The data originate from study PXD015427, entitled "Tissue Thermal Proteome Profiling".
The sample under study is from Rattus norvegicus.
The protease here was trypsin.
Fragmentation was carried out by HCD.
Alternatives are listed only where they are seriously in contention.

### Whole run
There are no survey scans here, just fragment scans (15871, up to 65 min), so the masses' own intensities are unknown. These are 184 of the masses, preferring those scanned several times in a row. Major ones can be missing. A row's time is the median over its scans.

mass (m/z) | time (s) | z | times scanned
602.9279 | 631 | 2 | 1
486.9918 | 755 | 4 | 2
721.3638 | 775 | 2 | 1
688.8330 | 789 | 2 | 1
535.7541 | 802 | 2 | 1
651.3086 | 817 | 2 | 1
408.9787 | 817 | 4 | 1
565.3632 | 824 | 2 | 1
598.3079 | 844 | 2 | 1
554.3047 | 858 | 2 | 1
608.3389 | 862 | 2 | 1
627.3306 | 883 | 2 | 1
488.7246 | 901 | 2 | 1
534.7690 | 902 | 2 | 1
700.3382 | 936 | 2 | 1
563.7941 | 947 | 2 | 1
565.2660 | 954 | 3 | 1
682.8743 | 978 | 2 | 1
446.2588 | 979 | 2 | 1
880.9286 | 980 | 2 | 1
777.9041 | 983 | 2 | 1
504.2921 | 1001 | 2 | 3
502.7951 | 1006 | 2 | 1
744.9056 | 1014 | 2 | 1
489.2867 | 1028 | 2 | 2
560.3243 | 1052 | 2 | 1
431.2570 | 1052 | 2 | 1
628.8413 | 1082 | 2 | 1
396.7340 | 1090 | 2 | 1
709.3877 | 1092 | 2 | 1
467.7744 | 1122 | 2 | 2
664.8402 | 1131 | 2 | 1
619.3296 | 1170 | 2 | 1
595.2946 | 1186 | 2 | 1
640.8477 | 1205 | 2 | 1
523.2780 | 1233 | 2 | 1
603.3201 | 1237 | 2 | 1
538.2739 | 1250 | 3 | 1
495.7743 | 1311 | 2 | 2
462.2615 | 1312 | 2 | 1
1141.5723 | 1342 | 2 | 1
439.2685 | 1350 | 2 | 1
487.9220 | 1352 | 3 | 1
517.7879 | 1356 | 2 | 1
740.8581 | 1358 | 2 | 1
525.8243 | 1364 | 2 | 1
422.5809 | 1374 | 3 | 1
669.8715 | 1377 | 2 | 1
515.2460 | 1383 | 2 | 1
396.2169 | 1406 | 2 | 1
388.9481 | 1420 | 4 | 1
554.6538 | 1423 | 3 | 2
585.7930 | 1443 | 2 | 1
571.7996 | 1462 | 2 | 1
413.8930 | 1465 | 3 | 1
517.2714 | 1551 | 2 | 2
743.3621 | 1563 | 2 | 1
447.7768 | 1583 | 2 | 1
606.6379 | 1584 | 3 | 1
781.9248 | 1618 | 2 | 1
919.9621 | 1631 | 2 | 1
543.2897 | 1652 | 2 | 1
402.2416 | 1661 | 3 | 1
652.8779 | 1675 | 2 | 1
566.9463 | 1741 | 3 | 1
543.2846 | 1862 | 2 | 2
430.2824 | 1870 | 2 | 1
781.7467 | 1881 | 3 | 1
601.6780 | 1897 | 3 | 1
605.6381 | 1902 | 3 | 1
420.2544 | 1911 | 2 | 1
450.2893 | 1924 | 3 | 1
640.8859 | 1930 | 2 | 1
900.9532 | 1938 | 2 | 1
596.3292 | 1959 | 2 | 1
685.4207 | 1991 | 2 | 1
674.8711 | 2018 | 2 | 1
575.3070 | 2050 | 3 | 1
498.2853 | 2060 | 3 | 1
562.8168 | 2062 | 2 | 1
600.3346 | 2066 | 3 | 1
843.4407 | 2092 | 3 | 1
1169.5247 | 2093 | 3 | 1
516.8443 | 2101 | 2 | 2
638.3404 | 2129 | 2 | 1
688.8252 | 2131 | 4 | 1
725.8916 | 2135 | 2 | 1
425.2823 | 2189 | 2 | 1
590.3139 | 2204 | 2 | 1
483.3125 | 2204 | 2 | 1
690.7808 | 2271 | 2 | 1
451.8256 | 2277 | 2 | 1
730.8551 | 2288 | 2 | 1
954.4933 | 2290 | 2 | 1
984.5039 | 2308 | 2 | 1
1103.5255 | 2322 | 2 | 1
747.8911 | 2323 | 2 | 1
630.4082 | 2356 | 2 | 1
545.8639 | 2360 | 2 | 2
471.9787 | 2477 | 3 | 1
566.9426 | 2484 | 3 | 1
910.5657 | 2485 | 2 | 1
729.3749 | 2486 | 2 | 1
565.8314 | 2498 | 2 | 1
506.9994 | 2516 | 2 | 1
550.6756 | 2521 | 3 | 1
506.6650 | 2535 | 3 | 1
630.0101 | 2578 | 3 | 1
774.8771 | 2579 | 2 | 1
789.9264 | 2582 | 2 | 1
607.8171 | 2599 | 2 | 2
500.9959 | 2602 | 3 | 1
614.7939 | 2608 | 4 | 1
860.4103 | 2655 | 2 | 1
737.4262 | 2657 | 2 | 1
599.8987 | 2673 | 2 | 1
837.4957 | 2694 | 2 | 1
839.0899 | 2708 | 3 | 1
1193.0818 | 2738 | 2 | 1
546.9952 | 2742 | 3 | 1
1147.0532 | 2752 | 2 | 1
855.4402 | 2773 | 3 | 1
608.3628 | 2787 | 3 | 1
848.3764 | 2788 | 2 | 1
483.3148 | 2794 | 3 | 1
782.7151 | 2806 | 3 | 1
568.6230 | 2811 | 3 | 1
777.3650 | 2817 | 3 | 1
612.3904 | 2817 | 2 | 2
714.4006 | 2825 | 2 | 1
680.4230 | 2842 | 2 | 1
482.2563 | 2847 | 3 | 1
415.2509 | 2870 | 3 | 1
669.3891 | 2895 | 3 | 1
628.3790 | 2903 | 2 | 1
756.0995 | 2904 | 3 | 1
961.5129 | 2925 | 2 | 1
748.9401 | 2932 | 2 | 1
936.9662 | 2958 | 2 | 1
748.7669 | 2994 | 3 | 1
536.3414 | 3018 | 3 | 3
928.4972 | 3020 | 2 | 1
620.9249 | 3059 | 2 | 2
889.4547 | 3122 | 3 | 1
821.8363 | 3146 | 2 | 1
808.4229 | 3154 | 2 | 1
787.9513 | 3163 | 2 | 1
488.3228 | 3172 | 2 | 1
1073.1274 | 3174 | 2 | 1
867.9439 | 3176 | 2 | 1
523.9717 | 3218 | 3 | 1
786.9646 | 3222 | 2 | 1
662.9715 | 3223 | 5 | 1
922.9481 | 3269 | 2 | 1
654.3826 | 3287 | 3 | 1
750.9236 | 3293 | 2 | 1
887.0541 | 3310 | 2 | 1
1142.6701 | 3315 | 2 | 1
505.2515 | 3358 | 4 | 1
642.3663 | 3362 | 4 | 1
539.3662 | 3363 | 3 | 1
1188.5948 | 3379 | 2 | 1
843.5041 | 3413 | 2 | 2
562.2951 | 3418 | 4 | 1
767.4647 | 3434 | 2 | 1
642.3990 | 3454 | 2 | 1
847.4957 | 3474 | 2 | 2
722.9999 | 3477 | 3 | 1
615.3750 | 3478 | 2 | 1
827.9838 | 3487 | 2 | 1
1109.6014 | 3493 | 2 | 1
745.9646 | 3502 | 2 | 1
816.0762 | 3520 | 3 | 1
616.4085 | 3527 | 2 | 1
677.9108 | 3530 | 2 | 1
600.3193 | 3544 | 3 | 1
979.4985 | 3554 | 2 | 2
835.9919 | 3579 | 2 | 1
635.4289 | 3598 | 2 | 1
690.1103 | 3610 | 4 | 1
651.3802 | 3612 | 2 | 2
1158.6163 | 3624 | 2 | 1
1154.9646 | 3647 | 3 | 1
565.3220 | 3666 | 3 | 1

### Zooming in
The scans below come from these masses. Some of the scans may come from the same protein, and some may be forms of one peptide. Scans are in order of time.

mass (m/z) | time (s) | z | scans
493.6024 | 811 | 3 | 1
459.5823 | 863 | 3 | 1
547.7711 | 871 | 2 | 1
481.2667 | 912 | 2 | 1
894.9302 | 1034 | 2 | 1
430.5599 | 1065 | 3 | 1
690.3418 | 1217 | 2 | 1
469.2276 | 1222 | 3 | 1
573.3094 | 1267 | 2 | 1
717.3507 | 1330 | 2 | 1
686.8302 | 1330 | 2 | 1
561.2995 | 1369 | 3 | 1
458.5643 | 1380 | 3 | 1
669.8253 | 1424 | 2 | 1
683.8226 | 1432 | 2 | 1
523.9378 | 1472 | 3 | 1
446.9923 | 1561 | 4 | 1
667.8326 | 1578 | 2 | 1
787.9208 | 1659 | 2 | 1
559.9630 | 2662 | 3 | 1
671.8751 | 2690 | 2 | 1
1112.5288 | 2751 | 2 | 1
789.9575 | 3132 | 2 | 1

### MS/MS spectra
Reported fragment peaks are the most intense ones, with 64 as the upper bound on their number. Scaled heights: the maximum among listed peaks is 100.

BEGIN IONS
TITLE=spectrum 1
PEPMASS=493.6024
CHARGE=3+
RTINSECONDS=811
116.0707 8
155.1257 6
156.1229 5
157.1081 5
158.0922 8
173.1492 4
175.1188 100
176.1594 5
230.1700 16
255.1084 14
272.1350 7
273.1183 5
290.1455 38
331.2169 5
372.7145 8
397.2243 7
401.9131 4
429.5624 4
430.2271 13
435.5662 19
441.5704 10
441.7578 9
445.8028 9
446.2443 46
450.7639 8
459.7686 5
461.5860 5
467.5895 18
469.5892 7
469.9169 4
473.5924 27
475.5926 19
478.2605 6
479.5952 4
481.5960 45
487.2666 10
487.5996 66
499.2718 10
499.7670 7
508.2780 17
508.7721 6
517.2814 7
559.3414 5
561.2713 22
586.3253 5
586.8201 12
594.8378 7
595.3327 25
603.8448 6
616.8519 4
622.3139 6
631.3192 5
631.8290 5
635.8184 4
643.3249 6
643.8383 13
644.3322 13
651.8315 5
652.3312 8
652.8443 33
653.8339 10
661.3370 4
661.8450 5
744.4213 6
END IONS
Best match: [TMT6plex]-TDDRK[TMT6plex]DDR
Confidence: about even
Source protein: Eukaryotic translation initiation factor 3 subunit A (Eif3a, Q1JU68), if the peptide is right
Marked peaks:
157.11 y1-H2O+
158.09 y1-NH3+
175.12 y1+
230.17 intact tag
272.14 y2-H2O+
273.12 y2-NH3+
290.15 y2+
331.22 b1+
372.71 y4-H2O++
446.24 b2+
450.76 y5-H2O++
459.77 y5++
487.60 prec-H2O+++
508.28 y6-H2O++
508.77 y6-NH3++
517.28 y6++
561.27 b3+
586.33 b6-H2O++
586.82 b6-NH3++
595.33 b6++
643.84 b7-H2O++
644.33 b7-NH3++
652.84 b7++
744.42 y4-H2O+

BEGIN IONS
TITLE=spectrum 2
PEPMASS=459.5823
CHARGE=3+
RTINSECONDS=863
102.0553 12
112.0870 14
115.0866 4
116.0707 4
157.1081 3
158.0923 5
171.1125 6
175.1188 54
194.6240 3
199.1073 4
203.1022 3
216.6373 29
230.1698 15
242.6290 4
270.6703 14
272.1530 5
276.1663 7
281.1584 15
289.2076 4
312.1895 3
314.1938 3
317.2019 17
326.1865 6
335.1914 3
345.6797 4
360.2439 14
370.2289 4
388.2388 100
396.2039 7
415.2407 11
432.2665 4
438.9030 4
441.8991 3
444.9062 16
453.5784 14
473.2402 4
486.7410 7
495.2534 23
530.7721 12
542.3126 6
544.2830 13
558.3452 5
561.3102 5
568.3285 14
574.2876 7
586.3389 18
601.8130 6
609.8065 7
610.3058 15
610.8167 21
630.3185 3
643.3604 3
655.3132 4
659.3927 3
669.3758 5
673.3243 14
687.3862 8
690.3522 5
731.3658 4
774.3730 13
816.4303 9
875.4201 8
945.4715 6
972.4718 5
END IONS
Best match: [TMT6plex]-SAPTTEETRR
Confidence: almost certain
Source protein: Serpin family F member 2 (Serpinf2, A0A8I6AQI7)
Marked peaks:
102.06 imm(E)
112.09 imm(R-NH3)
157.11 y1-H2O+
158.09 y1-NH3+
171.11 int(PT-CO)
175.12 y1+
199.11 int(PT)
203.10 int(TT)
216.64 y3++
230.17 intact tag
272.15 y4-H2O++
281.16 y4++
289.21 a1+
314.19 y2-NH3+
317.20 b1+
345.68 y5++
360.24 a2+
370.23 b2-H2O+
388.24 b2+
396.20 y6++
415.24 y3-NH3+
432.27 y3+
453.58 prec-H2O+++
486.74 y8-NH3++
495.25 y8++
530.77 y9++
544.28 y4-NH3+
558.35 a4+
561.31 y4+
568.33 b4-H2O+
586.34 b4+
601.81 b9++
659.39 a5+
669.38 b5-H2O+
673.32 y5-NH3+
687.39 b5+
690.35 y5+
774.37 y6-NH3+
816.43 b6+
875.42 y7-NH3+
945.47 b7+
972.47 y8-NH3+

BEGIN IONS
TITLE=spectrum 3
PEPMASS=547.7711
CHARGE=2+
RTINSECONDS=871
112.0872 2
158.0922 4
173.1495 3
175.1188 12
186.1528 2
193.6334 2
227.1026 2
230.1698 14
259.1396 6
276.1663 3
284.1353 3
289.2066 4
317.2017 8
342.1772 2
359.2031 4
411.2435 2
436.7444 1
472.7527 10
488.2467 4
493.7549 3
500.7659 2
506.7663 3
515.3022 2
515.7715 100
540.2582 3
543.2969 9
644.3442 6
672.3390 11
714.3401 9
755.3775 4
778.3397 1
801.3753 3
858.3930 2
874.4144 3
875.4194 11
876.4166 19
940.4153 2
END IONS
Best match: [TMT6plex]-SPEEM[Oxidation]TR
Confidence: almost certain
Source protein: Tubulin-specific chaperone D (Tbcd, A0A8I5ZJB6)
Marked peaks:
112.09 imm(R-NH3)
158.09 y1-NH3+
175.12 y1+
230.17 intact tag
259.14 y2-NH3+
276.17 y2+
289.21 a1+
317.20 b1+
359.20 y3-CH4SO+
488.25 y4-CH4SO+
515.30 a3+
515.77 prec-CH4SO++
543.30 b3+
644.34 a4+
672.34 b4+
714.34 y6-CH4SO+
755.38 b5-CH4SO+
778.34 y6+

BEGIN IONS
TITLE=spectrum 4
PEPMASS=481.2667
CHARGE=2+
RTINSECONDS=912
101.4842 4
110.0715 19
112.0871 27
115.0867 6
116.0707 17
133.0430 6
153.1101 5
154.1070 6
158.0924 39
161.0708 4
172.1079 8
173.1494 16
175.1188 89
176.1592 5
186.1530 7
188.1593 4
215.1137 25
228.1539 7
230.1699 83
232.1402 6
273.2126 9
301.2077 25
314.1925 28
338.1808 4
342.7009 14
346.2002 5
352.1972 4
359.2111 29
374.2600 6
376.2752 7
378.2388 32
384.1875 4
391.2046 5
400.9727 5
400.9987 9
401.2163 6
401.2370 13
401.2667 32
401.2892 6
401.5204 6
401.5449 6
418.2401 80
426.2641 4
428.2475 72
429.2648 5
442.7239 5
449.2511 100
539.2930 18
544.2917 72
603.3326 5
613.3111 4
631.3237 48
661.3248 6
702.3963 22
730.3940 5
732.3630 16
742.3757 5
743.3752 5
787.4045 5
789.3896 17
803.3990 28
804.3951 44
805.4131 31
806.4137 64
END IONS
Best match: [TMT6plex]-AQDSVGR
Confidence: almost certain
Source protein: Prospero homeobox 1 (Prox1, A0A8I6A8R7)
Marked peaks:
112.09 imm(R-NH3)
158.09 y1-NH3+
175.12 y1+
215.11 y2-NH3+
230.17 intact tag
232.14 y2+
273.21 a1+
301.21 b1+
401.22 y4-NH3+
401.27 a2+
418.24 y4+
429.26 b2+
544.29 b3+
603.33 a4+
613.31 b4-H2O+
631.32 b4+
661.32 y6+
702.40 a5+
730.39 b5+

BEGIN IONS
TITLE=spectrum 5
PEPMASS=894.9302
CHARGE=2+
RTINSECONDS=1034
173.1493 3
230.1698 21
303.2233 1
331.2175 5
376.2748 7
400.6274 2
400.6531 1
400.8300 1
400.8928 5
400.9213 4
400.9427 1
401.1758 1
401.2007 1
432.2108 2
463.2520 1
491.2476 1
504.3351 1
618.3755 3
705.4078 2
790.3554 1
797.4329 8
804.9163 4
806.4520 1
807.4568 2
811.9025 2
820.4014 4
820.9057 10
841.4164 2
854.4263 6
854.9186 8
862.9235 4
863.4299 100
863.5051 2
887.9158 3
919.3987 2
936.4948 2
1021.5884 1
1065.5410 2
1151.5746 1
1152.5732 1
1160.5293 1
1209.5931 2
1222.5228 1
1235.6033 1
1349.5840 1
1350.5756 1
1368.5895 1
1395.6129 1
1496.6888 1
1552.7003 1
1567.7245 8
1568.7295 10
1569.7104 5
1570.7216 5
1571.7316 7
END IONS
Best match: [TMT6plex]-TC[Carbamidomethyl]M[Oxidation]SEETSNQK[TMT6plex]
Confidence: highly likely
Source protein: Vascular endothelial zinc finger 1 (Vezf1, A0A8I5ZLS0)
Marked peaks:
230.17 intact tag
303.22 a1+
331.22 b1+
376.27 y1+
463.25 a2+
491.25 b2+
504.34 y2+
618.38 y3+
705.41 y4+
790.36 b5-CH4SO+
806.45 y5+
862.92 prec-CH4SO++
919.40 b6-CH4SO+
1151.57 y8+
1152.57 y8+ 13C
1349.58 b10-CH4SO+
1350.58 b10-CH4SO+ 13C

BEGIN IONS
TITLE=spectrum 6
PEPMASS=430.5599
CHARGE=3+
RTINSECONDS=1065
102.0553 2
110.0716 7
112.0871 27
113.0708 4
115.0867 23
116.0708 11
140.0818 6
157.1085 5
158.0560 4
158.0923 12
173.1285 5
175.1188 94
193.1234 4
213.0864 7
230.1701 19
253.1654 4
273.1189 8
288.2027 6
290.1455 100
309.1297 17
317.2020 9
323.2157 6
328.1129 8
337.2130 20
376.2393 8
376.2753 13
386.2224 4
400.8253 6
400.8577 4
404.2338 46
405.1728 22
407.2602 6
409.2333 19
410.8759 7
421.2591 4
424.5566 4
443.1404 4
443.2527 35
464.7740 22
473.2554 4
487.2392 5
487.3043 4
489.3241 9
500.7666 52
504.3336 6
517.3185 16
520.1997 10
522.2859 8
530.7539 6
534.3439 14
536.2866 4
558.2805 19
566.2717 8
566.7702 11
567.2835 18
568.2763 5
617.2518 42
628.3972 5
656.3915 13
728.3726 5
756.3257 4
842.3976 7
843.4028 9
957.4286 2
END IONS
Best match: [TMT6plex]-SSLRPDDDR
Confidence: almost certain
Source protein: Eukaryotic translation initiation factor 3 subunit A (Eif3a, Q1JU68)
Marked peaks:
112.09 imm(R-NH3)
157.11 y1-H2O+
158.09 y1-NH3+
175.12 y1+
213.09 int(PD)
230.17 intact tag
273.12 y2-NH3+
290.15 y2+
309.13 y5++
317.20 b1+
328.11 int(PDD)
337.21 b4++
376.24 a2+
386.22 b2-H2O+
404.23 b2+
405.17 y3+
424.56 prec-H2O+++
443.14 int(PDDD)
443.25 b6++
487.24 y8++
489.32 a3+
500.77 b7++
517.32 b3+
520.20 y4+
558.28 b8++
617.25 y5+
656.39 b4-NH3+
756.33 y6-NH3+

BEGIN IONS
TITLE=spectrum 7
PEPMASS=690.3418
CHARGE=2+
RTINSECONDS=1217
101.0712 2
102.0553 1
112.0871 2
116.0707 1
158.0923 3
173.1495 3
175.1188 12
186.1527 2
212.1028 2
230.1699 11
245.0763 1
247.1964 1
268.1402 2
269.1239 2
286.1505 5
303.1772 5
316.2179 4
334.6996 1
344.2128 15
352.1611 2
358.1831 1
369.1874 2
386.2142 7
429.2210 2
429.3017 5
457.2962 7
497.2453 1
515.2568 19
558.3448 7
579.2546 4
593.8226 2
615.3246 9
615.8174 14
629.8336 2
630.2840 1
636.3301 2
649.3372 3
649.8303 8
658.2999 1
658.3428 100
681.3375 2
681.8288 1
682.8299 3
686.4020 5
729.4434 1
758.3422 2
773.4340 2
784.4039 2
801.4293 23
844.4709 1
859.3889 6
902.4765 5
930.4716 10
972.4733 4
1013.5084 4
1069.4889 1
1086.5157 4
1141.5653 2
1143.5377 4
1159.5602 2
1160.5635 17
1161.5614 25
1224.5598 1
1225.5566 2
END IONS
Best match: [TMT6plex]-NLTQDEM[Oxidation]QR
Confidence: almost certain
Source protein: Eukaryotic translation initiation factor 3 subunit A (Eif3a, Q1JU68)
Marked peaks:
101.07 imm(Q)
102.06 imm(E)
112.09 imm(R-NH3)
158.09 y1-NH3+
175.12 y1+
230.17 intact tag
286.15 y2-NH3+
303.18 y2+
316.22 a1+
344.21 b1+
386.21 y3-CH4SO+
429.30 a2+
457.30 b2+
515.26 y4-CH4SO+
558.34 b3+
579.25 y4+
630.28 y5-CH4SO+
658.34 prec-CH4SO++
681.34 prec-H2O++
681.83 prec-NH3++
686.40 b4+
758.34 y6-CH4SO+
773.43 a5+
784.40 b5-NH3+
801.43 b5+
859.39 y7-CH4SO+
902.48 a6+
930.47 b6+
972.47 y8-CH4SO+
1013.51 b7-CH4SO+
1141.57 b8-CH4SO+

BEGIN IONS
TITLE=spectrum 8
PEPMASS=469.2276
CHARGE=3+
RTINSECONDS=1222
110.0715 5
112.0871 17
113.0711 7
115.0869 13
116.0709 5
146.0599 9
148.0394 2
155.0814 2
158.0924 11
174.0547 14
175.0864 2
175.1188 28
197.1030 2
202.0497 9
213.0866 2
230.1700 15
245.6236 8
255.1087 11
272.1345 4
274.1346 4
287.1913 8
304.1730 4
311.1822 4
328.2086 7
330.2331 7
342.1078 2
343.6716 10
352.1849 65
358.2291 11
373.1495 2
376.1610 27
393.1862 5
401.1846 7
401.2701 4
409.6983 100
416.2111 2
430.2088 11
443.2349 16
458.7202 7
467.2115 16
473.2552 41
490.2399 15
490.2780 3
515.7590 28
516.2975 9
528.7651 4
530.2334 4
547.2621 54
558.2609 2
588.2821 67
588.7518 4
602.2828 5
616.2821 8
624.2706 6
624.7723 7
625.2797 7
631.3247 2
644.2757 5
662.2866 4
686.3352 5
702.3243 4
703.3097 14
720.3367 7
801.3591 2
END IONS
Best match: [TMT6plex]-GADDDRGPW[Dioxidation]R
Confidence: highly likely
Source protein: Eukaryotic translation initiation factor 3 subunit A (Eif3a, Q1JU68)
Marked peaks:
112.09 imm(R-NH3)
155.08 int(GP)
158.09 y1-NH3+
175.12 y1+
230.17 intact tag
245.62 y3++
272.13 int(DR)
274.13 y4++
287.19 b1+
311.18 int(RGP)
330.23 a2+
343.67 y5-NH3++
352.18 y5++
358.23 b2+
373.15 int(GPW[Dioxidation])
376.16 y2-NH3+
393.19 y2+
401.18 y6-NH3++
409.70 y6++
430.21 b6++
458.72 b7++
467.21 y7++
473.26 b3+
490.24 y3+
530.23 y4-NH3+
547.26 y4+
588.28 b4+
616.28 b9++
686.34 y5-NH3+
703.31 b5+
801.36 y6-NH3+

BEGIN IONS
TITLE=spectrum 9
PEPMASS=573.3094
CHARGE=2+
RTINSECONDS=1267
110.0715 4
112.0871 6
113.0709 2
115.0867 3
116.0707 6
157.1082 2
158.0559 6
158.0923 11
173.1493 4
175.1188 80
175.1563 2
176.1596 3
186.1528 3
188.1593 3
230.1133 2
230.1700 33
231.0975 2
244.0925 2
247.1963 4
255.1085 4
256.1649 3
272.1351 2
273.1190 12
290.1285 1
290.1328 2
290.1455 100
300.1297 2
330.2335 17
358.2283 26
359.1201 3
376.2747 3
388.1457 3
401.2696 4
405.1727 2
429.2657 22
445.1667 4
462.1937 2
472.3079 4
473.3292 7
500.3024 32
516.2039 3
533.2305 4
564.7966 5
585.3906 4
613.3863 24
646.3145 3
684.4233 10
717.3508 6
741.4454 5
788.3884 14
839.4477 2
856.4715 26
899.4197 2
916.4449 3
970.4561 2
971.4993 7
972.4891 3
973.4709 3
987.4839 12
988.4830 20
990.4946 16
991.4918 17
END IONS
Best match: [TMT6plex]-QAALAGDDR
Confidence: almost certain
Source protein: Golgi membrane protein 1 (Golm1, A0ABK0M4C4)
Marked peaks:
112.09 imm(R-NH3)
157.11 y1-H2O+
158.09 y1-NH3+
175.12 y1+
230.17 intact tag
244.09 int(AGD)
256.16 int(AAL)
272.14 y2-H2O+
273.12 y2-NH3+
290.15 y2+
330.23 a1+
358.23 b1+
359.12 int(AGDD)
388.15 y3-NH3+
401.27 a2+
405.17 y3+
429.27 b2+
445.17 y4-NH3+
462.19 y4+
472.31 a3+
500.30 b3+
516.20 y5-NH3+
533.23 y5+
564.80 prec-NH3++
585.39 a4+
613.39 b4+
646.31 y6+
684.42 b5+
717.35 y7+
741.45 b6+
788.39 y8+
839.45 b7-NH3+
856.47 b7+
971.50 b8+

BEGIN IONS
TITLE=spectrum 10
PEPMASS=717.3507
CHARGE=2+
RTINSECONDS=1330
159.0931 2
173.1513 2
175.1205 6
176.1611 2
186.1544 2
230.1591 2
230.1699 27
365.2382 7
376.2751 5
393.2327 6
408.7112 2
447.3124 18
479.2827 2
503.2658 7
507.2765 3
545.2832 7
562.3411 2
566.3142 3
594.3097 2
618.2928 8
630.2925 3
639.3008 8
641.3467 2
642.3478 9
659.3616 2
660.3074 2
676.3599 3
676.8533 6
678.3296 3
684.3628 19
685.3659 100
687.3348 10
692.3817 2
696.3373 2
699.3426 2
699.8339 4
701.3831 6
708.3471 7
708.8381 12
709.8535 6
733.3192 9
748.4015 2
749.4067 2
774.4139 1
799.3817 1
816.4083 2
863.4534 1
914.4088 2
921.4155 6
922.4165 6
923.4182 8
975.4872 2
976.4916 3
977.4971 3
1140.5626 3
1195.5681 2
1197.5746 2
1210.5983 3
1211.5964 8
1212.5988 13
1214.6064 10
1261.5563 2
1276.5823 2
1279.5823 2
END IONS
Best match: [TMT6plex]-GTDDDRPSWR
Confidence: almost certain
Source protein: Eukaryotic translation initiation factor 3 subunit A (Eif3a, Q1JU68)
Marked peaks:
159.09 imm(W)
175.12 y1+
230.17 intact tag
408.71 y6++
503.27 b3+
545.28 y4+
618.29 b4+
630.29 b9++
684.36 y5-NH3+
701.38 y5+
708.35 prec-H2O++
708.84 prec-NH3++
733.32 b5+
799.38 y6-NH3+
816.41 y6+
914.41 y7-NH3+

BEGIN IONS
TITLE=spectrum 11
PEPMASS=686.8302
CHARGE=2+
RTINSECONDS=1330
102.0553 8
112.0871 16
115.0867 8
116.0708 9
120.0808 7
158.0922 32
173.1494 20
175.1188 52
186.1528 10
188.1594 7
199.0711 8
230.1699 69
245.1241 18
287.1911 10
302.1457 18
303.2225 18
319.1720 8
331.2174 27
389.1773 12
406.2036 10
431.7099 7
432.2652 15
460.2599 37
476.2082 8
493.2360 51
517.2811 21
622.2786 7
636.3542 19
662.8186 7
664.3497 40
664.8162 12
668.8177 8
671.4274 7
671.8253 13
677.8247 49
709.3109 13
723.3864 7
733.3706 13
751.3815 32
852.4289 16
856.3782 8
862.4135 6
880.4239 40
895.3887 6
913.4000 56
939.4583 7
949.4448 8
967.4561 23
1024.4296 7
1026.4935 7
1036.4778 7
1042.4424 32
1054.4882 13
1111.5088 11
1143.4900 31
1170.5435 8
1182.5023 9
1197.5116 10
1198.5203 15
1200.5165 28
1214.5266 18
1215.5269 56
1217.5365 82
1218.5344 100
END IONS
Best match: [TMT6plex]-TEGFSESSGSR
Confidence: almost certain
Source protein: Collagen alpha-5(VI) chain (Col6a5, A0A0G2JTX7)
Marked peaks:
102.06 imm(E)
112.09 imm(R-NH3)
120.08 imm(F)
158.09 y1-NH3+
175.12 y1+
230.17 intact tag
245.12 y2-NH3+
302.15 y3-NH3+
303.22 a1+
319.17 y3+
331.22 b1+
389.18 y4-NH3+
406.20 y4+
432.27 a2+
460.26 b2+
476.21 y5-NH3+
493.24 y5+
517.28 b3+
622.28 y6+
636.35 a4+
664.35 b4+
677.82 prec-H2O++
709.31 y7+
723.39 a5+
733.37 b5-H2O+
751.38 b5+
852.43 a6+
856.38 y8+
862.41 b6-H2O+
880.42 b6+
895.39 y9-H2O+
913.40 y9+
939.46 a7+
949.44 b7-H2O+
967.46 b7+
1024.43 y10-H2O+
1026.49 a8+
1036.48 b8-H2O+
1042.44 y10+
1054.49 b8+
1111.51 b9+

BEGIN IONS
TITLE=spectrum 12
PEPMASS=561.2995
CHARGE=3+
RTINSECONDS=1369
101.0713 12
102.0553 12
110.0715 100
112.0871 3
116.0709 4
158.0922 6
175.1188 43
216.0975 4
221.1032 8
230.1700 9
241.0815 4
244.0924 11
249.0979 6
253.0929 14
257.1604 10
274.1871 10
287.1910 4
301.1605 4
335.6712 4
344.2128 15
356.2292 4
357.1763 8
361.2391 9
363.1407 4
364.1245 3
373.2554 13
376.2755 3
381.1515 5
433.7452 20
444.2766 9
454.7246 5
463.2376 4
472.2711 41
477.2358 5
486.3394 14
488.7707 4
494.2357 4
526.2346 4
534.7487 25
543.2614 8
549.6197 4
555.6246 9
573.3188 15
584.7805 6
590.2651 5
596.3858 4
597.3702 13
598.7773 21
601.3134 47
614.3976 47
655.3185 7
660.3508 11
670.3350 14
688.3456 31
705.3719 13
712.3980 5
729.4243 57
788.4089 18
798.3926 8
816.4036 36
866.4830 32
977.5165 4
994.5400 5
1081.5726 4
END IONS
Best match: [TMT6plex]-GGQESQHDQLVVR
Confidence: almost certain
Source protein: Golgi membrane protein 1 (Golm1, A0ABK0M4C4)
Marked peaks:
101.07 imm(Q)
102.06 imm(E)
110.07 imm(H)
112.09 imm(R-NH3)
158.09 y1-NH3+
175.12 y1+
216.10 int(SQ)
230.17 intact tag
244.09 int(DQ)
253.09 int(HD)
257.16 y2-NH3+
274.19 y2+
287.19 b1+
344.21 b2+
356.23 y3-NH3+
357.18 int(DQL)
373.26 y3+
381.15 int(QHD)
433.75 y7++
444.28 a3+
472.27 b3+
477.24 b7++
486.34 y4+
488.77 y8-H2O++
494.24 int(HDQL)
526.23 b8-NH3++
534.75 b8++
555.62 prec-NH3+++
573.32 a4+
590.27 b9-NH3++
597.37 y5-NH3+
598.78 b9++
601.31 b4+
614.40 y5+
655.32 b10++
660.35 a5+
670.34 b5-H2O+
688.35 b5+
712.40 y6-NH3+
729.42 y6+
788.41 a6+
798.39 b6-H2O+
816.40 b6+
866.48 y7+
977.52 y8-NH3+
994.54 y8+
1081.57 y9+

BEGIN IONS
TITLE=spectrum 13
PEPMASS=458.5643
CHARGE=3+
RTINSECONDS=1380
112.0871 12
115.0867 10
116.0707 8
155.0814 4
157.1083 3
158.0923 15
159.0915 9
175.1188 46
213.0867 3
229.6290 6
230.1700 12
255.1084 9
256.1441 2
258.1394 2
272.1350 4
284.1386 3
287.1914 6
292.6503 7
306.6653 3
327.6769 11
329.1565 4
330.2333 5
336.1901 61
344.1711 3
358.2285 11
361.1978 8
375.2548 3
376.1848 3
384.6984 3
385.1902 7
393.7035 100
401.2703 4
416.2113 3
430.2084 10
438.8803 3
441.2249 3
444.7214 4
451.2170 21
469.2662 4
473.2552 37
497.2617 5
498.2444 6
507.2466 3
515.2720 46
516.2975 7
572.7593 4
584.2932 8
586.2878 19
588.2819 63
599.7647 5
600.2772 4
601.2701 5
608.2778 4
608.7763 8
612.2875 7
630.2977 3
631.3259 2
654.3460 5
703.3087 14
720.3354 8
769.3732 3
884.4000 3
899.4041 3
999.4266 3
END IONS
Against scan 8, this peptide measures about 31.99 Da lighter. Shared peaks include scan 8's b1+, b2+, b3+, b4+, b5+, b6++ and y1+. Moved by the same mass, divided by the ion's charge: that scan's y2+ to 361.20, y3++ to 229.63, y4+ to 515.27, y4++ to 258.14, y5++ to 336.19.
Best match: [TMT6plex]-GADDDRGPWR
Confidence: almost certain
Source protein: Eukaryotic translation initiation factor 3 subunit A (Eif3a, Q1JU68)
Marked peaks:
112.09 imm(R-NH3)
155.08 int(GP)
157.11 y1-H2O+
158.09 y1-NH3+
159.09 imm(W)
175.12 y1+
229.63 y3++
230.17 intact tag
256.14 int(PW-CO)
258.14 y4++
272.14 int(DR)
284.14 int(PW)
287.19 b1+
327.68 y5-NH3++
329.16 int(DRG)
330.23 a2+
336.19 y5++
344.17 y2-NH3+
358.23 b2+
361.20 y2+
384.70 y6-H2O++
385.19 y6-NH3++
393.70 y6++
430.21 b6++
441.22 y3-NH3+
451.22 y7++
473.26 b3+
497.26 y4-H2O+
498.24 y4-NH3+
507.25 b8++
515.27 y4+
588.28 b4+
654.35 y5-NH3+
703.31 b5+
769.37 y6-NH3+
884.40 y7-NH3+
899.40 b7-NH3+
999.43 y8-NH3+

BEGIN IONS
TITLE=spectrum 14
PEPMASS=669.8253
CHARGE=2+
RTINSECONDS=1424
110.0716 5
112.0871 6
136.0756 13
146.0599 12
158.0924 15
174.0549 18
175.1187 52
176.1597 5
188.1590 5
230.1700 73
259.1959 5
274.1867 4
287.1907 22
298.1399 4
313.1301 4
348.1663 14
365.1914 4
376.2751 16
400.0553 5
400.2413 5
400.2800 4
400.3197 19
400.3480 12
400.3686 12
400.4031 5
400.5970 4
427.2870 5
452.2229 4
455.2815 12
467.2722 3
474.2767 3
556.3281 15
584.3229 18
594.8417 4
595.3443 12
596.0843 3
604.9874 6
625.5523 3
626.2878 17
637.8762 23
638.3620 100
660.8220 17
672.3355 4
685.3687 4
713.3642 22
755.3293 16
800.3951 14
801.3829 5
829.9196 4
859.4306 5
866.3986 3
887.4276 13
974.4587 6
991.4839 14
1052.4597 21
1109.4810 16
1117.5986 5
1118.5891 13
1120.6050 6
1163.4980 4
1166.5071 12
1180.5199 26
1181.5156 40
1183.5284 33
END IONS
Best match: [TMT6plex]-GPAEESSSW[Trp->Kynurenin]R
Confidence: highly likely
Source protein: Eukaryotic translation initiation factor 3 subunit A (Eif3a, Q1JU68)
Marked peaks:
112.09 imm(R-NH3)
158.09 y1-NH3+
175.12 y1+
230.17 intact tag
259.20 a1+
287.19 b1+
298.14 int(PAE)
348.17 y2-NH3+
365.19 y2+
427.29 a3+
452.22 y3+
455.28 b3+
556.33 a4+
584.32 b4+
626.29 y5+
660.82 prec-H2O++
685.37 a5+
713.36 b5+
755.33 y6+
800.40 b6+
859.43 a7+
887.43 b7+
974.46 b8+
1052.46 y9+

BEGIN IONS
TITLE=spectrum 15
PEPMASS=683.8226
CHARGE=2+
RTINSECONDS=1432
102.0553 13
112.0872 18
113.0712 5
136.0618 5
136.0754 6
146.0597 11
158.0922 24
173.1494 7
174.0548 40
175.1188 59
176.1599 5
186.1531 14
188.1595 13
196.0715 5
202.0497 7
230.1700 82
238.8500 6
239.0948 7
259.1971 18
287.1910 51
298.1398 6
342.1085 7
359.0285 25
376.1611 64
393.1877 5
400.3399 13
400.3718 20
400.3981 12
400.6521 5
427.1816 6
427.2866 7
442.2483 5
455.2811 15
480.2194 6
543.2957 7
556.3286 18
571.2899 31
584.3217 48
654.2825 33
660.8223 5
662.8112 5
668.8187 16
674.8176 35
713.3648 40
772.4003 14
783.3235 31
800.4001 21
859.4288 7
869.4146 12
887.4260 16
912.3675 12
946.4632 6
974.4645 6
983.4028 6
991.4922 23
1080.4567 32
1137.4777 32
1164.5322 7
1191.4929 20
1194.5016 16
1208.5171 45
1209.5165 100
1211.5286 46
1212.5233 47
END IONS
Compared with scan 14, this peptide measures about 27.99 Da heavier. The peaks in common include that scan's b1+, b3+, b4+, b5+, b6+, b7+, b8+ and y1+. Moved by the same mass: scan 14's y2+ to 393.19, y3+ to 480.22, y5+ to 654.28, y6+ to 783.32, y9+ to 1080.46.
Best match: [TMT6plex]-GPAEESSSW[Dioxidation]R
Confidence: highly likely
Source protein: Eukaryotic translation initiation factor 3 subunit A (Eif3a, Q1JU68)
Marked peaks:
102.06 imm(E)
112.09 imm(R-NH3)
158.09 y1-NH3+
175.12 y1+
230.17 intact tag
259.20 a1+
287.19 b1+
298.14 int(PAE)
376.16 y2-NH3+
393.19 y2+
427.18 int(PAEE)
427.29 a3+
455.28 b3+
480.22 y3+
556.33 a4+
584.32 b4+
654.28 y5+
674.82 prec-H2O++
713.36 b5+
772.40 a6+
783.32 y6+
800.40 b6+
859.43 a7+
869.41 b7-H2O+
887.43 b7+
912.37 y7+
946.46 a8+
974.46 b8+
983.40 y8+
1080.46 y9+

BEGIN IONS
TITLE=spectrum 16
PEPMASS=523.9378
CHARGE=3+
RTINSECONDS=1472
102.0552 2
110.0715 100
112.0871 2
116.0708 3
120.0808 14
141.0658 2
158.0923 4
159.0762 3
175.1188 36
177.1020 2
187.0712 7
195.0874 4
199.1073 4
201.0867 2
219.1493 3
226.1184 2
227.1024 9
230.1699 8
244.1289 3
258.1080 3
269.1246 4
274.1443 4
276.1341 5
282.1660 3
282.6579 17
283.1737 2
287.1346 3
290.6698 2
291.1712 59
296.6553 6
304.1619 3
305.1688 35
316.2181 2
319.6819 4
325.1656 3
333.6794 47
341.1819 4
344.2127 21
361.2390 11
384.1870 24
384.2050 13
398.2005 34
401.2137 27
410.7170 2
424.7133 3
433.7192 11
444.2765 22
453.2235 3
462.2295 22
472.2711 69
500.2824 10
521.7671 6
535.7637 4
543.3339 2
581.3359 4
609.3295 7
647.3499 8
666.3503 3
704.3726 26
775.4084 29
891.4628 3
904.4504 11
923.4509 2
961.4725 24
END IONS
Best match: [TMT6plex]-NQHGEAGFVPER
Confidence: almost certain
Source protein: F-BAR and double SH3 domains protein 1 (Fchsd1, A6J3E2)
Marked peaks:
102.06 imm(E)
110.07 imm(H)
112.09 imm(R-NH3)
120.08 imm(F)
158.09 y1-NH3+
159.08 int(GE-CO)
175.12 y1+
187.07 int(GE)
195.09 int(HG)
199.11 int(PE-CO)
201.09 int(EA)
227.10 int(PE)
230.17 intact tag
258.11 int(GEA)
276.13 int(AGF)
287.13 y2-NH3+
296.66 b3-NH3++
304.16 y2+
305.17 b3++
316.22 a1+
325.17 b4-NH3++
333.68 b4++
344.21 b1+
384.19 y3-NH3+
398.20 b5++
401.21 y3+
424.71 b6-H2O++
433.72 b6++
444.28 a2+
453.22 b7-H2O++
462.23 b7++
472.27 b2+
500.28 y4+
535.76 b8++
581.34 a3+
609.33 b3+
647.35 y5+
666.35 b4+
704.37 y6+
775.41 y7+
904.45 y8+
923.45 b7+
961.47 y9+

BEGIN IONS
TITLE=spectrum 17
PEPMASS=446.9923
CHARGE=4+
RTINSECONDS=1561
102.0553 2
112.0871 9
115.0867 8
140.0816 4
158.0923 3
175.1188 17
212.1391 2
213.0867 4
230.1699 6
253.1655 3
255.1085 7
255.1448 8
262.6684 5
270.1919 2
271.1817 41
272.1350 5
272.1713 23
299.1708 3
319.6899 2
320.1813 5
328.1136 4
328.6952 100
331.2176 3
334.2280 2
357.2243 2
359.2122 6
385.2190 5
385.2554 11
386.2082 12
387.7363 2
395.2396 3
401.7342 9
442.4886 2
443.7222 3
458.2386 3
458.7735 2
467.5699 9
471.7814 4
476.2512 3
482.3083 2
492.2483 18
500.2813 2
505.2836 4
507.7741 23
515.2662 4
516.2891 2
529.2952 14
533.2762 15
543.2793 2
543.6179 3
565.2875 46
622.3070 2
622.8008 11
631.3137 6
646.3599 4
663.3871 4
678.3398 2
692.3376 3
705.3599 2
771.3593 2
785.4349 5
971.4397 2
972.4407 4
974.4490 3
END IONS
Best match: [TMT6plex]-ESSLRPDDDRIPR
Confidence: almost certain
Source protein: Eukaryotic translation initiation factor 3 subunit A (Eif3a, Q1JU68)
Marked peaks:
102.06 imm(E)
112.09 imm(R-NH3)
158.09 y1-NH3+
175.12 y1+
213.09 int(PD)
230.17 intact tag
255.14 y2-NH3+
262.67 y4-NH3++
270.19 int(LR)
271.18 y4++
272.14 int(DR)
272.17 y2+
319.69 y5-H2O++
320.18 y5-NH3++
328.11 int(PDD)
328.70 y5++
331.22 a1+
357.22 int(SLR)
359.21 b1+
385.22 int(DRI)
385.26 y3+
386.21 y6++
401.73 b5++
442.49 prec-H2O++++
443.72 y7++
467.57 b10+++
476.25 y12+++
492.25 y8++
505.28 a3+
507.77 b7++
515.27 b3-H2O+
533.28 b3+
565.29 b8++
622.80 b9++
646.36 b4+
692.34 b10-NH3++
705.36 y12-NH3++
785.43 b5-NH3+

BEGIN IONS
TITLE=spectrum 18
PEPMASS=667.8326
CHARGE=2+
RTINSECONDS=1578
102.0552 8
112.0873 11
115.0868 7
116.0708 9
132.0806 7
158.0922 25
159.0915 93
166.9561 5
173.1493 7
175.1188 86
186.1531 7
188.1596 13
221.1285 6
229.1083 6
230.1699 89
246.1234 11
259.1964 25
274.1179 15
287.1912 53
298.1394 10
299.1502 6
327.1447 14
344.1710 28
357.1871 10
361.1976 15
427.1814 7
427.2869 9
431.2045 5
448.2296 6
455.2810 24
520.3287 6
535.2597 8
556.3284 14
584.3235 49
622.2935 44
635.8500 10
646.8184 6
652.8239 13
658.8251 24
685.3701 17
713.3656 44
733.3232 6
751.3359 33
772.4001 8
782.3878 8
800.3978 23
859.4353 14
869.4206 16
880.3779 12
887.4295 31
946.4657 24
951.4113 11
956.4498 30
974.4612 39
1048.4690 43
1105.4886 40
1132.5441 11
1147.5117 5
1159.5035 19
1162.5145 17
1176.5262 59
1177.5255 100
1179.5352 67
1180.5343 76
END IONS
Relative to scan 14, the neutral mass is about 3.99 Da lighter. The peaks in common include that scan's b1+, b3+, b4+, b5+, b6+, b7+, b8+ and y1+. Moved by the same mass: scan 14's y2+ to 361.20, y3+ to 448.23, y5+ to 622.29, y6+ to 751.34, y9+ to 1048.47.
Best match: [TMT6plex]-GPAEESSSWR
Confidence: almost certain
Source protein: Eukaryotic translation initiation factor 3 subunit A (Eif3a, Q1JU68)
Marked peaks:
102.06 imm(E)
112.09 imm(R-NH3)
158.09 y1-NH3+
159.09 imm(W)
175.12 y1+
230.17 intact tag
246.12 int(SW-CO)
259.20 a1+
274.12 int(SW)
287.19 b1+
298.14 int(PAE)
344.17 y2-NH3+
361.20 y2+
427.18 int(PAEE)
427.29 a3+
431.20 y3-NH3+
448.23 y3+
455.28 b3+
535.26 y4+
556.33 a4+
584.32 b4+
622.29 y5+
658.83 prec-H2O++
685.37 a5+
713.37 b5+
733.32 y6-H2O+
751.34 y6+
772.40 a6+
782.39 b6-H2O+
800.40 b6+
859.44 a7+
869.42 b7-H2O+
880.38 y7+
887.43 b7+
946.47 a8+
951.41 y8+
956.45 b8-H2O+
974.46 b8+
1048.47 y9+

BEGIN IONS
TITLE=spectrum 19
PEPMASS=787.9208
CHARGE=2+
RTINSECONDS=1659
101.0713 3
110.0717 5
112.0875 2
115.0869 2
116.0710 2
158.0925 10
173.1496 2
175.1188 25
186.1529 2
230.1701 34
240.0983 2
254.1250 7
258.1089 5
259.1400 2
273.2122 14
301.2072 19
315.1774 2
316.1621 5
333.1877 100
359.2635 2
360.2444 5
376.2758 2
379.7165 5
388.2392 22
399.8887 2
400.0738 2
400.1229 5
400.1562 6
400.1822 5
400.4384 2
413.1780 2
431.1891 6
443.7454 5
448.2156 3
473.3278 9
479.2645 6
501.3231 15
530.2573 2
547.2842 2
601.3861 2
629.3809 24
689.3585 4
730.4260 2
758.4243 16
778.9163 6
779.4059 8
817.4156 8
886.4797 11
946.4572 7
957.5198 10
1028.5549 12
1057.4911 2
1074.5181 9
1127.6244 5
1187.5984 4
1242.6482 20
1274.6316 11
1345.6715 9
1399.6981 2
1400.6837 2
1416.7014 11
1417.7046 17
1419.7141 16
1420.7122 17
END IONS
Best match: [TMT6plex]-ASIQEQAAVDGTR
Confidence: almost certain
Source protein: Golgi membrane protein 1 (Golm1, A0ABK0M4C4)
Marked peaks:
101.07 imm(Q)
112.09 imm(R-NH3)
158.09 y1-NH3+
175.12 y1+
230.17 intact tag
240.10 int(QE-H2O)
258.11 int(QE)
259.14 y2-NH3+
273.21 a1+
301.21 b1+
315.18 y3-H2O+
316.16 y3-NH3+
333.19 y3+
360.24 a2+
388.24 b2+
400.18 int(EQAA)
431.19 y4-NH3+
448.22 y4+
473.33 a3+
501.32 b3+
530.26 y5-NH3+
547.28 y5+
601.39 a4+
629.38 b4+
689.36 y7+
730.43 a5+
758.42 b5+
778.92 prec-H2O++
779.41 prec-NH3++
817.42 y8+
886.48 b6+
946.46 y9+
957.52 b7+
1028.55 b8+
1057.49 y10-NH3+
1074.52 y10+
1127.62 b9+
1187.60 y11+
1242.65 b10+
1274.63 y12+

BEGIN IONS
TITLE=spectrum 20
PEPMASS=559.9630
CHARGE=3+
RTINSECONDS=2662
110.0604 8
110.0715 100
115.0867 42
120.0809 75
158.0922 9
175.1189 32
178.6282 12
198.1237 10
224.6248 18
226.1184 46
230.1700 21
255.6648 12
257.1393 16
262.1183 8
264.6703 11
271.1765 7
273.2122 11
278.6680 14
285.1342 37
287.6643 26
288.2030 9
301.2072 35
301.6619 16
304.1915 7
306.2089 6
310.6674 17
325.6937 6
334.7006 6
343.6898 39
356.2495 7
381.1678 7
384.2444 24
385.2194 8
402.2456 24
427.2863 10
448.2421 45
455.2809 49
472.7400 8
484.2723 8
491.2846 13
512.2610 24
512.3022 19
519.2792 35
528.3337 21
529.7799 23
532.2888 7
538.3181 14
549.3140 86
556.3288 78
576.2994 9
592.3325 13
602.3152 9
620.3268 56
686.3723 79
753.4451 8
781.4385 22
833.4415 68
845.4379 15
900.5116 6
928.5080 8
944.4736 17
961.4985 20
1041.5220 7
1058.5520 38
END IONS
Best match: [TMT6plex]-AM[Oxidation]ATPQFHFNLR
Confidence: almost certain
Source protein: Collagen alpha-5(VI) chain (Col6a5, A0A0G2JTX7)
Marked peaks:
110.07 imm(H)
120.08 imm(F)
158.09 y1-NH3+
175.12 y1+
198.12 int(PQ-CO)
226.12 int(PQ)
230.17 intact tag
257.14 int(FH-CO)
262.12 int(FN)
271.18 y2-NH3+
273.21 a1+
285.13 int(FH)
288.20 y2+
301.21 b1+
343.69 y5++
384.24 b2-CH4SO+
385.22 y3-NH3+
402.25 y3+
448.24 b2+
455.28 b3-CH4SO+
472.74 y7-NH3++
491.28 a3+
512.26 int(HFNL)
519.28 b3+
529.78 y8++
532.29 y4-NH3+
549.31 y4+
556.33 b4-CH4SO+
592.33 a4+
602.32 b4-H2O+
620.33 b4+
686.37 y5+
781.44 b6-CH4SO+
833.44 y6+
845.44 b6+
928.51 b7-CH4SO+
944.47 y7-NH3+
961.50 y7+
1041.52 y8-NH3+
1058.55 y8+

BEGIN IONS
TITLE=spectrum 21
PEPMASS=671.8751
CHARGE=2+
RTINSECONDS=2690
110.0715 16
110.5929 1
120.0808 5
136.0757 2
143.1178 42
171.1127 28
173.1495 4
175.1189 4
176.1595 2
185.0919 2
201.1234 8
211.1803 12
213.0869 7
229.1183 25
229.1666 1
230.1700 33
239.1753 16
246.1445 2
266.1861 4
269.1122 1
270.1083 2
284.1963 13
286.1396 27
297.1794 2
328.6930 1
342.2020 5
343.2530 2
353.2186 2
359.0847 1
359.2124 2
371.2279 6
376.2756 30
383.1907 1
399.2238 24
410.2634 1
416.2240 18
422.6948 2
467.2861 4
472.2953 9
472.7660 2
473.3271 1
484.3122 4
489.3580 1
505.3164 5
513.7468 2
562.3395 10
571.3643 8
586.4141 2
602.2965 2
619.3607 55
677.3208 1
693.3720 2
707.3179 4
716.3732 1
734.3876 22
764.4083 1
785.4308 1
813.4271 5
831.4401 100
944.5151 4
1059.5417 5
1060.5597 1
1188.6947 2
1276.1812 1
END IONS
Best match: GIIDLPDGGEK[TMT6plex]
Confidence: almost certain
Source protein: Golgi membrane protein 1 (Golm1, A0ABK0M4C4)
Marked peaks:
143.12 a2+
171.11 b2+
185.09 int(PD-CO)
201.12 int(ID-CO)
213.09 int(PD)
229.12 int(ID)
230.17 intact tag
266.19 b3-H2O+
270.11 int(PDG)
284.20 b3+
342.20 int(IID)
371.23 a4+
376.28 y1+
383.19 int(LPDG)
399.22 b4+
416.22 y6++
472.77 y7++
505.32 y2+
562.34 y3+
619.36 y4+
716.37 y5-H2O+
734.39 y5+
813.43 y6-H2O+
831.44 y6+
1059.54 y8+

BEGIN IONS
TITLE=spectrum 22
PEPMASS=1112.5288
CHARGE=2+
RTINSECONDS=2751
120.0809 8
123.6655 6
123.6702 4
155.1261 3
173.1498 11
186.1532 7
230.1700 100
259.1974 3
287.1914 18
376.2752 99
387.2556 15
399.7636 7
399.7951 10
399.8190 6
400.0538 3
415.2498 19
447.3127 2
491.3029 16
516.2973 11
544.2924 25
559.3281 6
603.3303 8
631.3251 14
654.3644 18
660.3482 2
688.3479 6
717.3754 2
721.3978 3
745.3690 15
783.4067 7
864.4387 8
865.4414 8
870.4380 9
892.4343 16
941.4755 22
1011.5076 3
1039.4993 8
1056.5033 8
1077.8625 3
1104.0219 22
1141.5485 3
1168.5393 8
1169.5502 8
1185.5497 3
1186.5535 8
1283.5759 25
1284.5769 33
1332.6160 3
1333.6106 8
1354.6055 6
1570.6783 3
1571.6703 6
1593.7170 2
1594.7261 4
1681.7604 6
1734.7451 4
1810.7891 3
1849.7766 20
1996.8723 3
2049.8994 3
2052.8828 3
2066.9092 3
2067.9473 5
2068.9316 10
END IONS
Best match: [TMT6plex]-GQESGGFFEDASEYDK[TMT6plex]
Confidence: almost certain
Source protein: Probable ATP-dependent RNA helicase DDX27 (Ddx27, B1H269)
Marked peaks:
120.08 imm(F)
230.17 intact tag
259.20 a1+
287.19 b1+
376.28 y1+
387.26 a2+
415.25 b2+
491.30 y2+
516.30 a3+
544.29 b3+
603.33 a4+
631.33 b4+
654.36 y3+
660.35 a5+
688.35 b5+
717.38 a6+
745.37 b6+
783.41 y4+
864.44 a7+
865.44 a7+ 13C
870.44 y5+
892.43 b7+
941.48 y6+
1011.51 a8+
1039.50 b8+
1056.50 y7+
1104.02 prec-NH3++
1168.54 b9+
1169.55 b9+ 13C
1185.55 y8+
1283.58 b10+
1284.58 b10+ 13C
1332.62 y9+
1354.61 b11+
1570.68 b13+
1593.72 y12+
1594.73 y12+ 13C

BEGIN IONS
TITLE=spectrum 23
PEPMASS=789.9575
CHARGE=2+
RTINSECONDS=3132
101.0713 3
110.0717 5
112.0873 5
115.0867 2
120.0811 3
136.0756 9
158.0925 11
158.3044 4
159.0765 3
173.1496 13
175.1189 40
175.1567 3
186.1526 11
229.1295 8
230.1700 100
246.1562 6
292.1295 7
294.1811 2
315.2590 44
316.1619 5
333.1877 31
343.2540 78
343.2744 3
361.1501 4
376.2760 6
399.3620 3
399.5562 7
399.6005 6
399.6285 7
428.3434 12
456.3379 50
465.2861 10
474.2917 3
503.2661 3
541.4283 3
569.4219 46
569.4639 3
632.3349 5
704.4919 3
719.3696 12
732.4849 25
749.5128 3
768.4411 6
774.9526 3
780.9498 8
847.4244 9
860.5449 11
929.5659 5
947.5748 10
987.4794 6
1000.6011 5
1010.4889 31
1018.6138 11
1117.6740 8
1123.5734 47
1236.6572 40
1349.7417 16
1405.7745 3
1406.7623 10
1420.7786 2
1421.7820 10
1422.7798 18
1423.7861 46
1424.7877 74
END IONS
Best match: [TMT6plex]-LILYQSAVESAR
Confidence: almost certain
Source protein: Coiled-coil and C2 domain-containing protein 1A (Cc2d1a, Q66HA5)
Marked peaks:
101.07 imm(Q)
112.09 imm(R-NH3)
136.08 imm(Y)
158.09 y1-NH3+
159.08 int(SA)
175.12 y1+
229.13 y2-NH3+
230.17 intact tag
246.16 y2+
292.13 int(YQ)
315.26 a1+
316.16 y3-NH3+
333.19 y3+
343.25 b1+
428.34 a2+
456.34 b2+
541.43 a3+
569.42 b3+
632.33 y6+
704.49 a4+
719.37 y7+
732.48 b4+
780.95 prec-H2O++
847.42 y8+
860.54 b5+
929.57 b6-H2O+
947.57 b6+
1000.60 b7-H2O+
1010.49 y9+
1018.61 b7+
1117.67 b8+
1123.57 y10+
1236.66 y11+

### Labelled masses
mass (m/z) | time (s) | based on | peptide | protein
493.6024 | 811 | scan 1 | [TMT6plex]-TDDRK[TMT6plex]DDR (uncertain) | Eif3a, if the peptide is right
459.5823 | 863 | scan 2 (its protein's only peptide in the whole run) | [TMT6plex]-SAPTTEETRR | Serpinf2 (rests on one peptide)
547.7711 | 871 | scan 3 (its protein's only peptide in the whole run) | [TMT6plex]-SPEEM[Oxidation]TR | Tbcd (rests on one peptide)
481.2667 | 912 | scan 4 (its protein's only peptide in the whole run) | [TMT6plex]-AQDSVGR | Prox1 (rests on one peptide)
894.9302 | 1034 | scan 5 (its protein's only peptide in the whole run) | [TMT6plex]-TC[Carbamidomethyl]M[Oxidation]SEETSNQK[TMT6plex] | Vezf1 (rests on one peptide)
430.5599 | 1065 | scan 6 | [TMT6plex]-SSLRPDDDR | Eif3a
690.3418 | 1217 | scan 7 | [TMT6plex]-NLTQDEM[Oxidation]QR | Eif3a
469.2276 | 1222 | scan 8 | [TMT6plex]-GADDDRGPW[Dioxidation]R | Eif3a
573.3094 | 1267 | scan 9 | [TMT6plex]-QAALAGDDR | Golm1
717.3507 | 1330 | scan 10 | [TMT6plex]-GTDDDRPSWR | Eif3a
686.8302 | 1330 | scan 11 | [TMT6plex]-TEGFSESSGSR | Col6a5
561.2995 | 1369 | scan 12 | [TMT6plex]-GGQESQHDQLVVR | Golm1
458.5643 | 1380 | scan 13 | [TMT6plex]-GADDDRGPWR | Eif3a
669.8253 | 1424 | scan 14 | [TMT6plex]-GPAEESSSW[Trp->Kynurenin]R | Eif3a
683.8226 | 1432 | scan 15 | [TMT6plex]-GPAEESSSW[Dioxidation]R | Eif3a
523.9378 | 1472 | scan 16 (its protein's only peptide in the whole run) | [TMT6plex]-NQHGEAGFVPER | Fchsd1 (rests on one peptide)
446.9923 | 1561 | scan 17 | [TMT6plex]-ESSLRPDDDRIPR | Eif3a
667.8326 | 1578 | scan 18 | [TMT6plex]-GPAEESSSWR | Eif3a
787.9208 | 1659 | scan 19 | [TMT6plex]-ASIQEQAAVDGTR | Golm1
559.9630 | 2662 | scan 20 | [TMT6plex]-AM[Oxidation]ATPQFHFNLR | Col6a5
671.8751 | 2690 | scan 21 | GIIDLPDGGEK[TMT6plex] | Golm1
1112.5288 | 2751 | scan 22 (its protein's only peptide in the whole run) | [TMT6plex]-GQESGGFFEDASEYDK[TMT6plex] | Ddx27 (rests on one peptide)
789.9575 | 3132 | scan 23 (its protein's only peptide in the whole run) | [TMT6plex]-LILYQSAVESAR | Cc2d1a (rests on one peptide)

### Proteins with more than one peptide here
- Scans 6, 7, 8, 10, 13, 14, 15, 17 and 18: 6 peptides of Eukaryotic translation initiation factor 3 subunit A (Eif3a, Q1JU68). These scans cover residues 309-317, 947-959, 981-990, 1112-1121 and 1222-1231 of its 1354 residues. Scan 1 may belong here too.
- Scans 9, 12, 19 and 21: 4 peptides of Golgi membrane protein 1 (Golm1, A0ABK0M4C4). These scans cover residues 338-350, 386-398, 512-520 and 533-543 of its 559 residues.
- Scans 11 and 20: 2 peptides of Collagen alpha-5(VI) chain (Col6a5, A0A0G2JTX7). These scans cover residues 179-190 and 349-359 of its 2635 residues.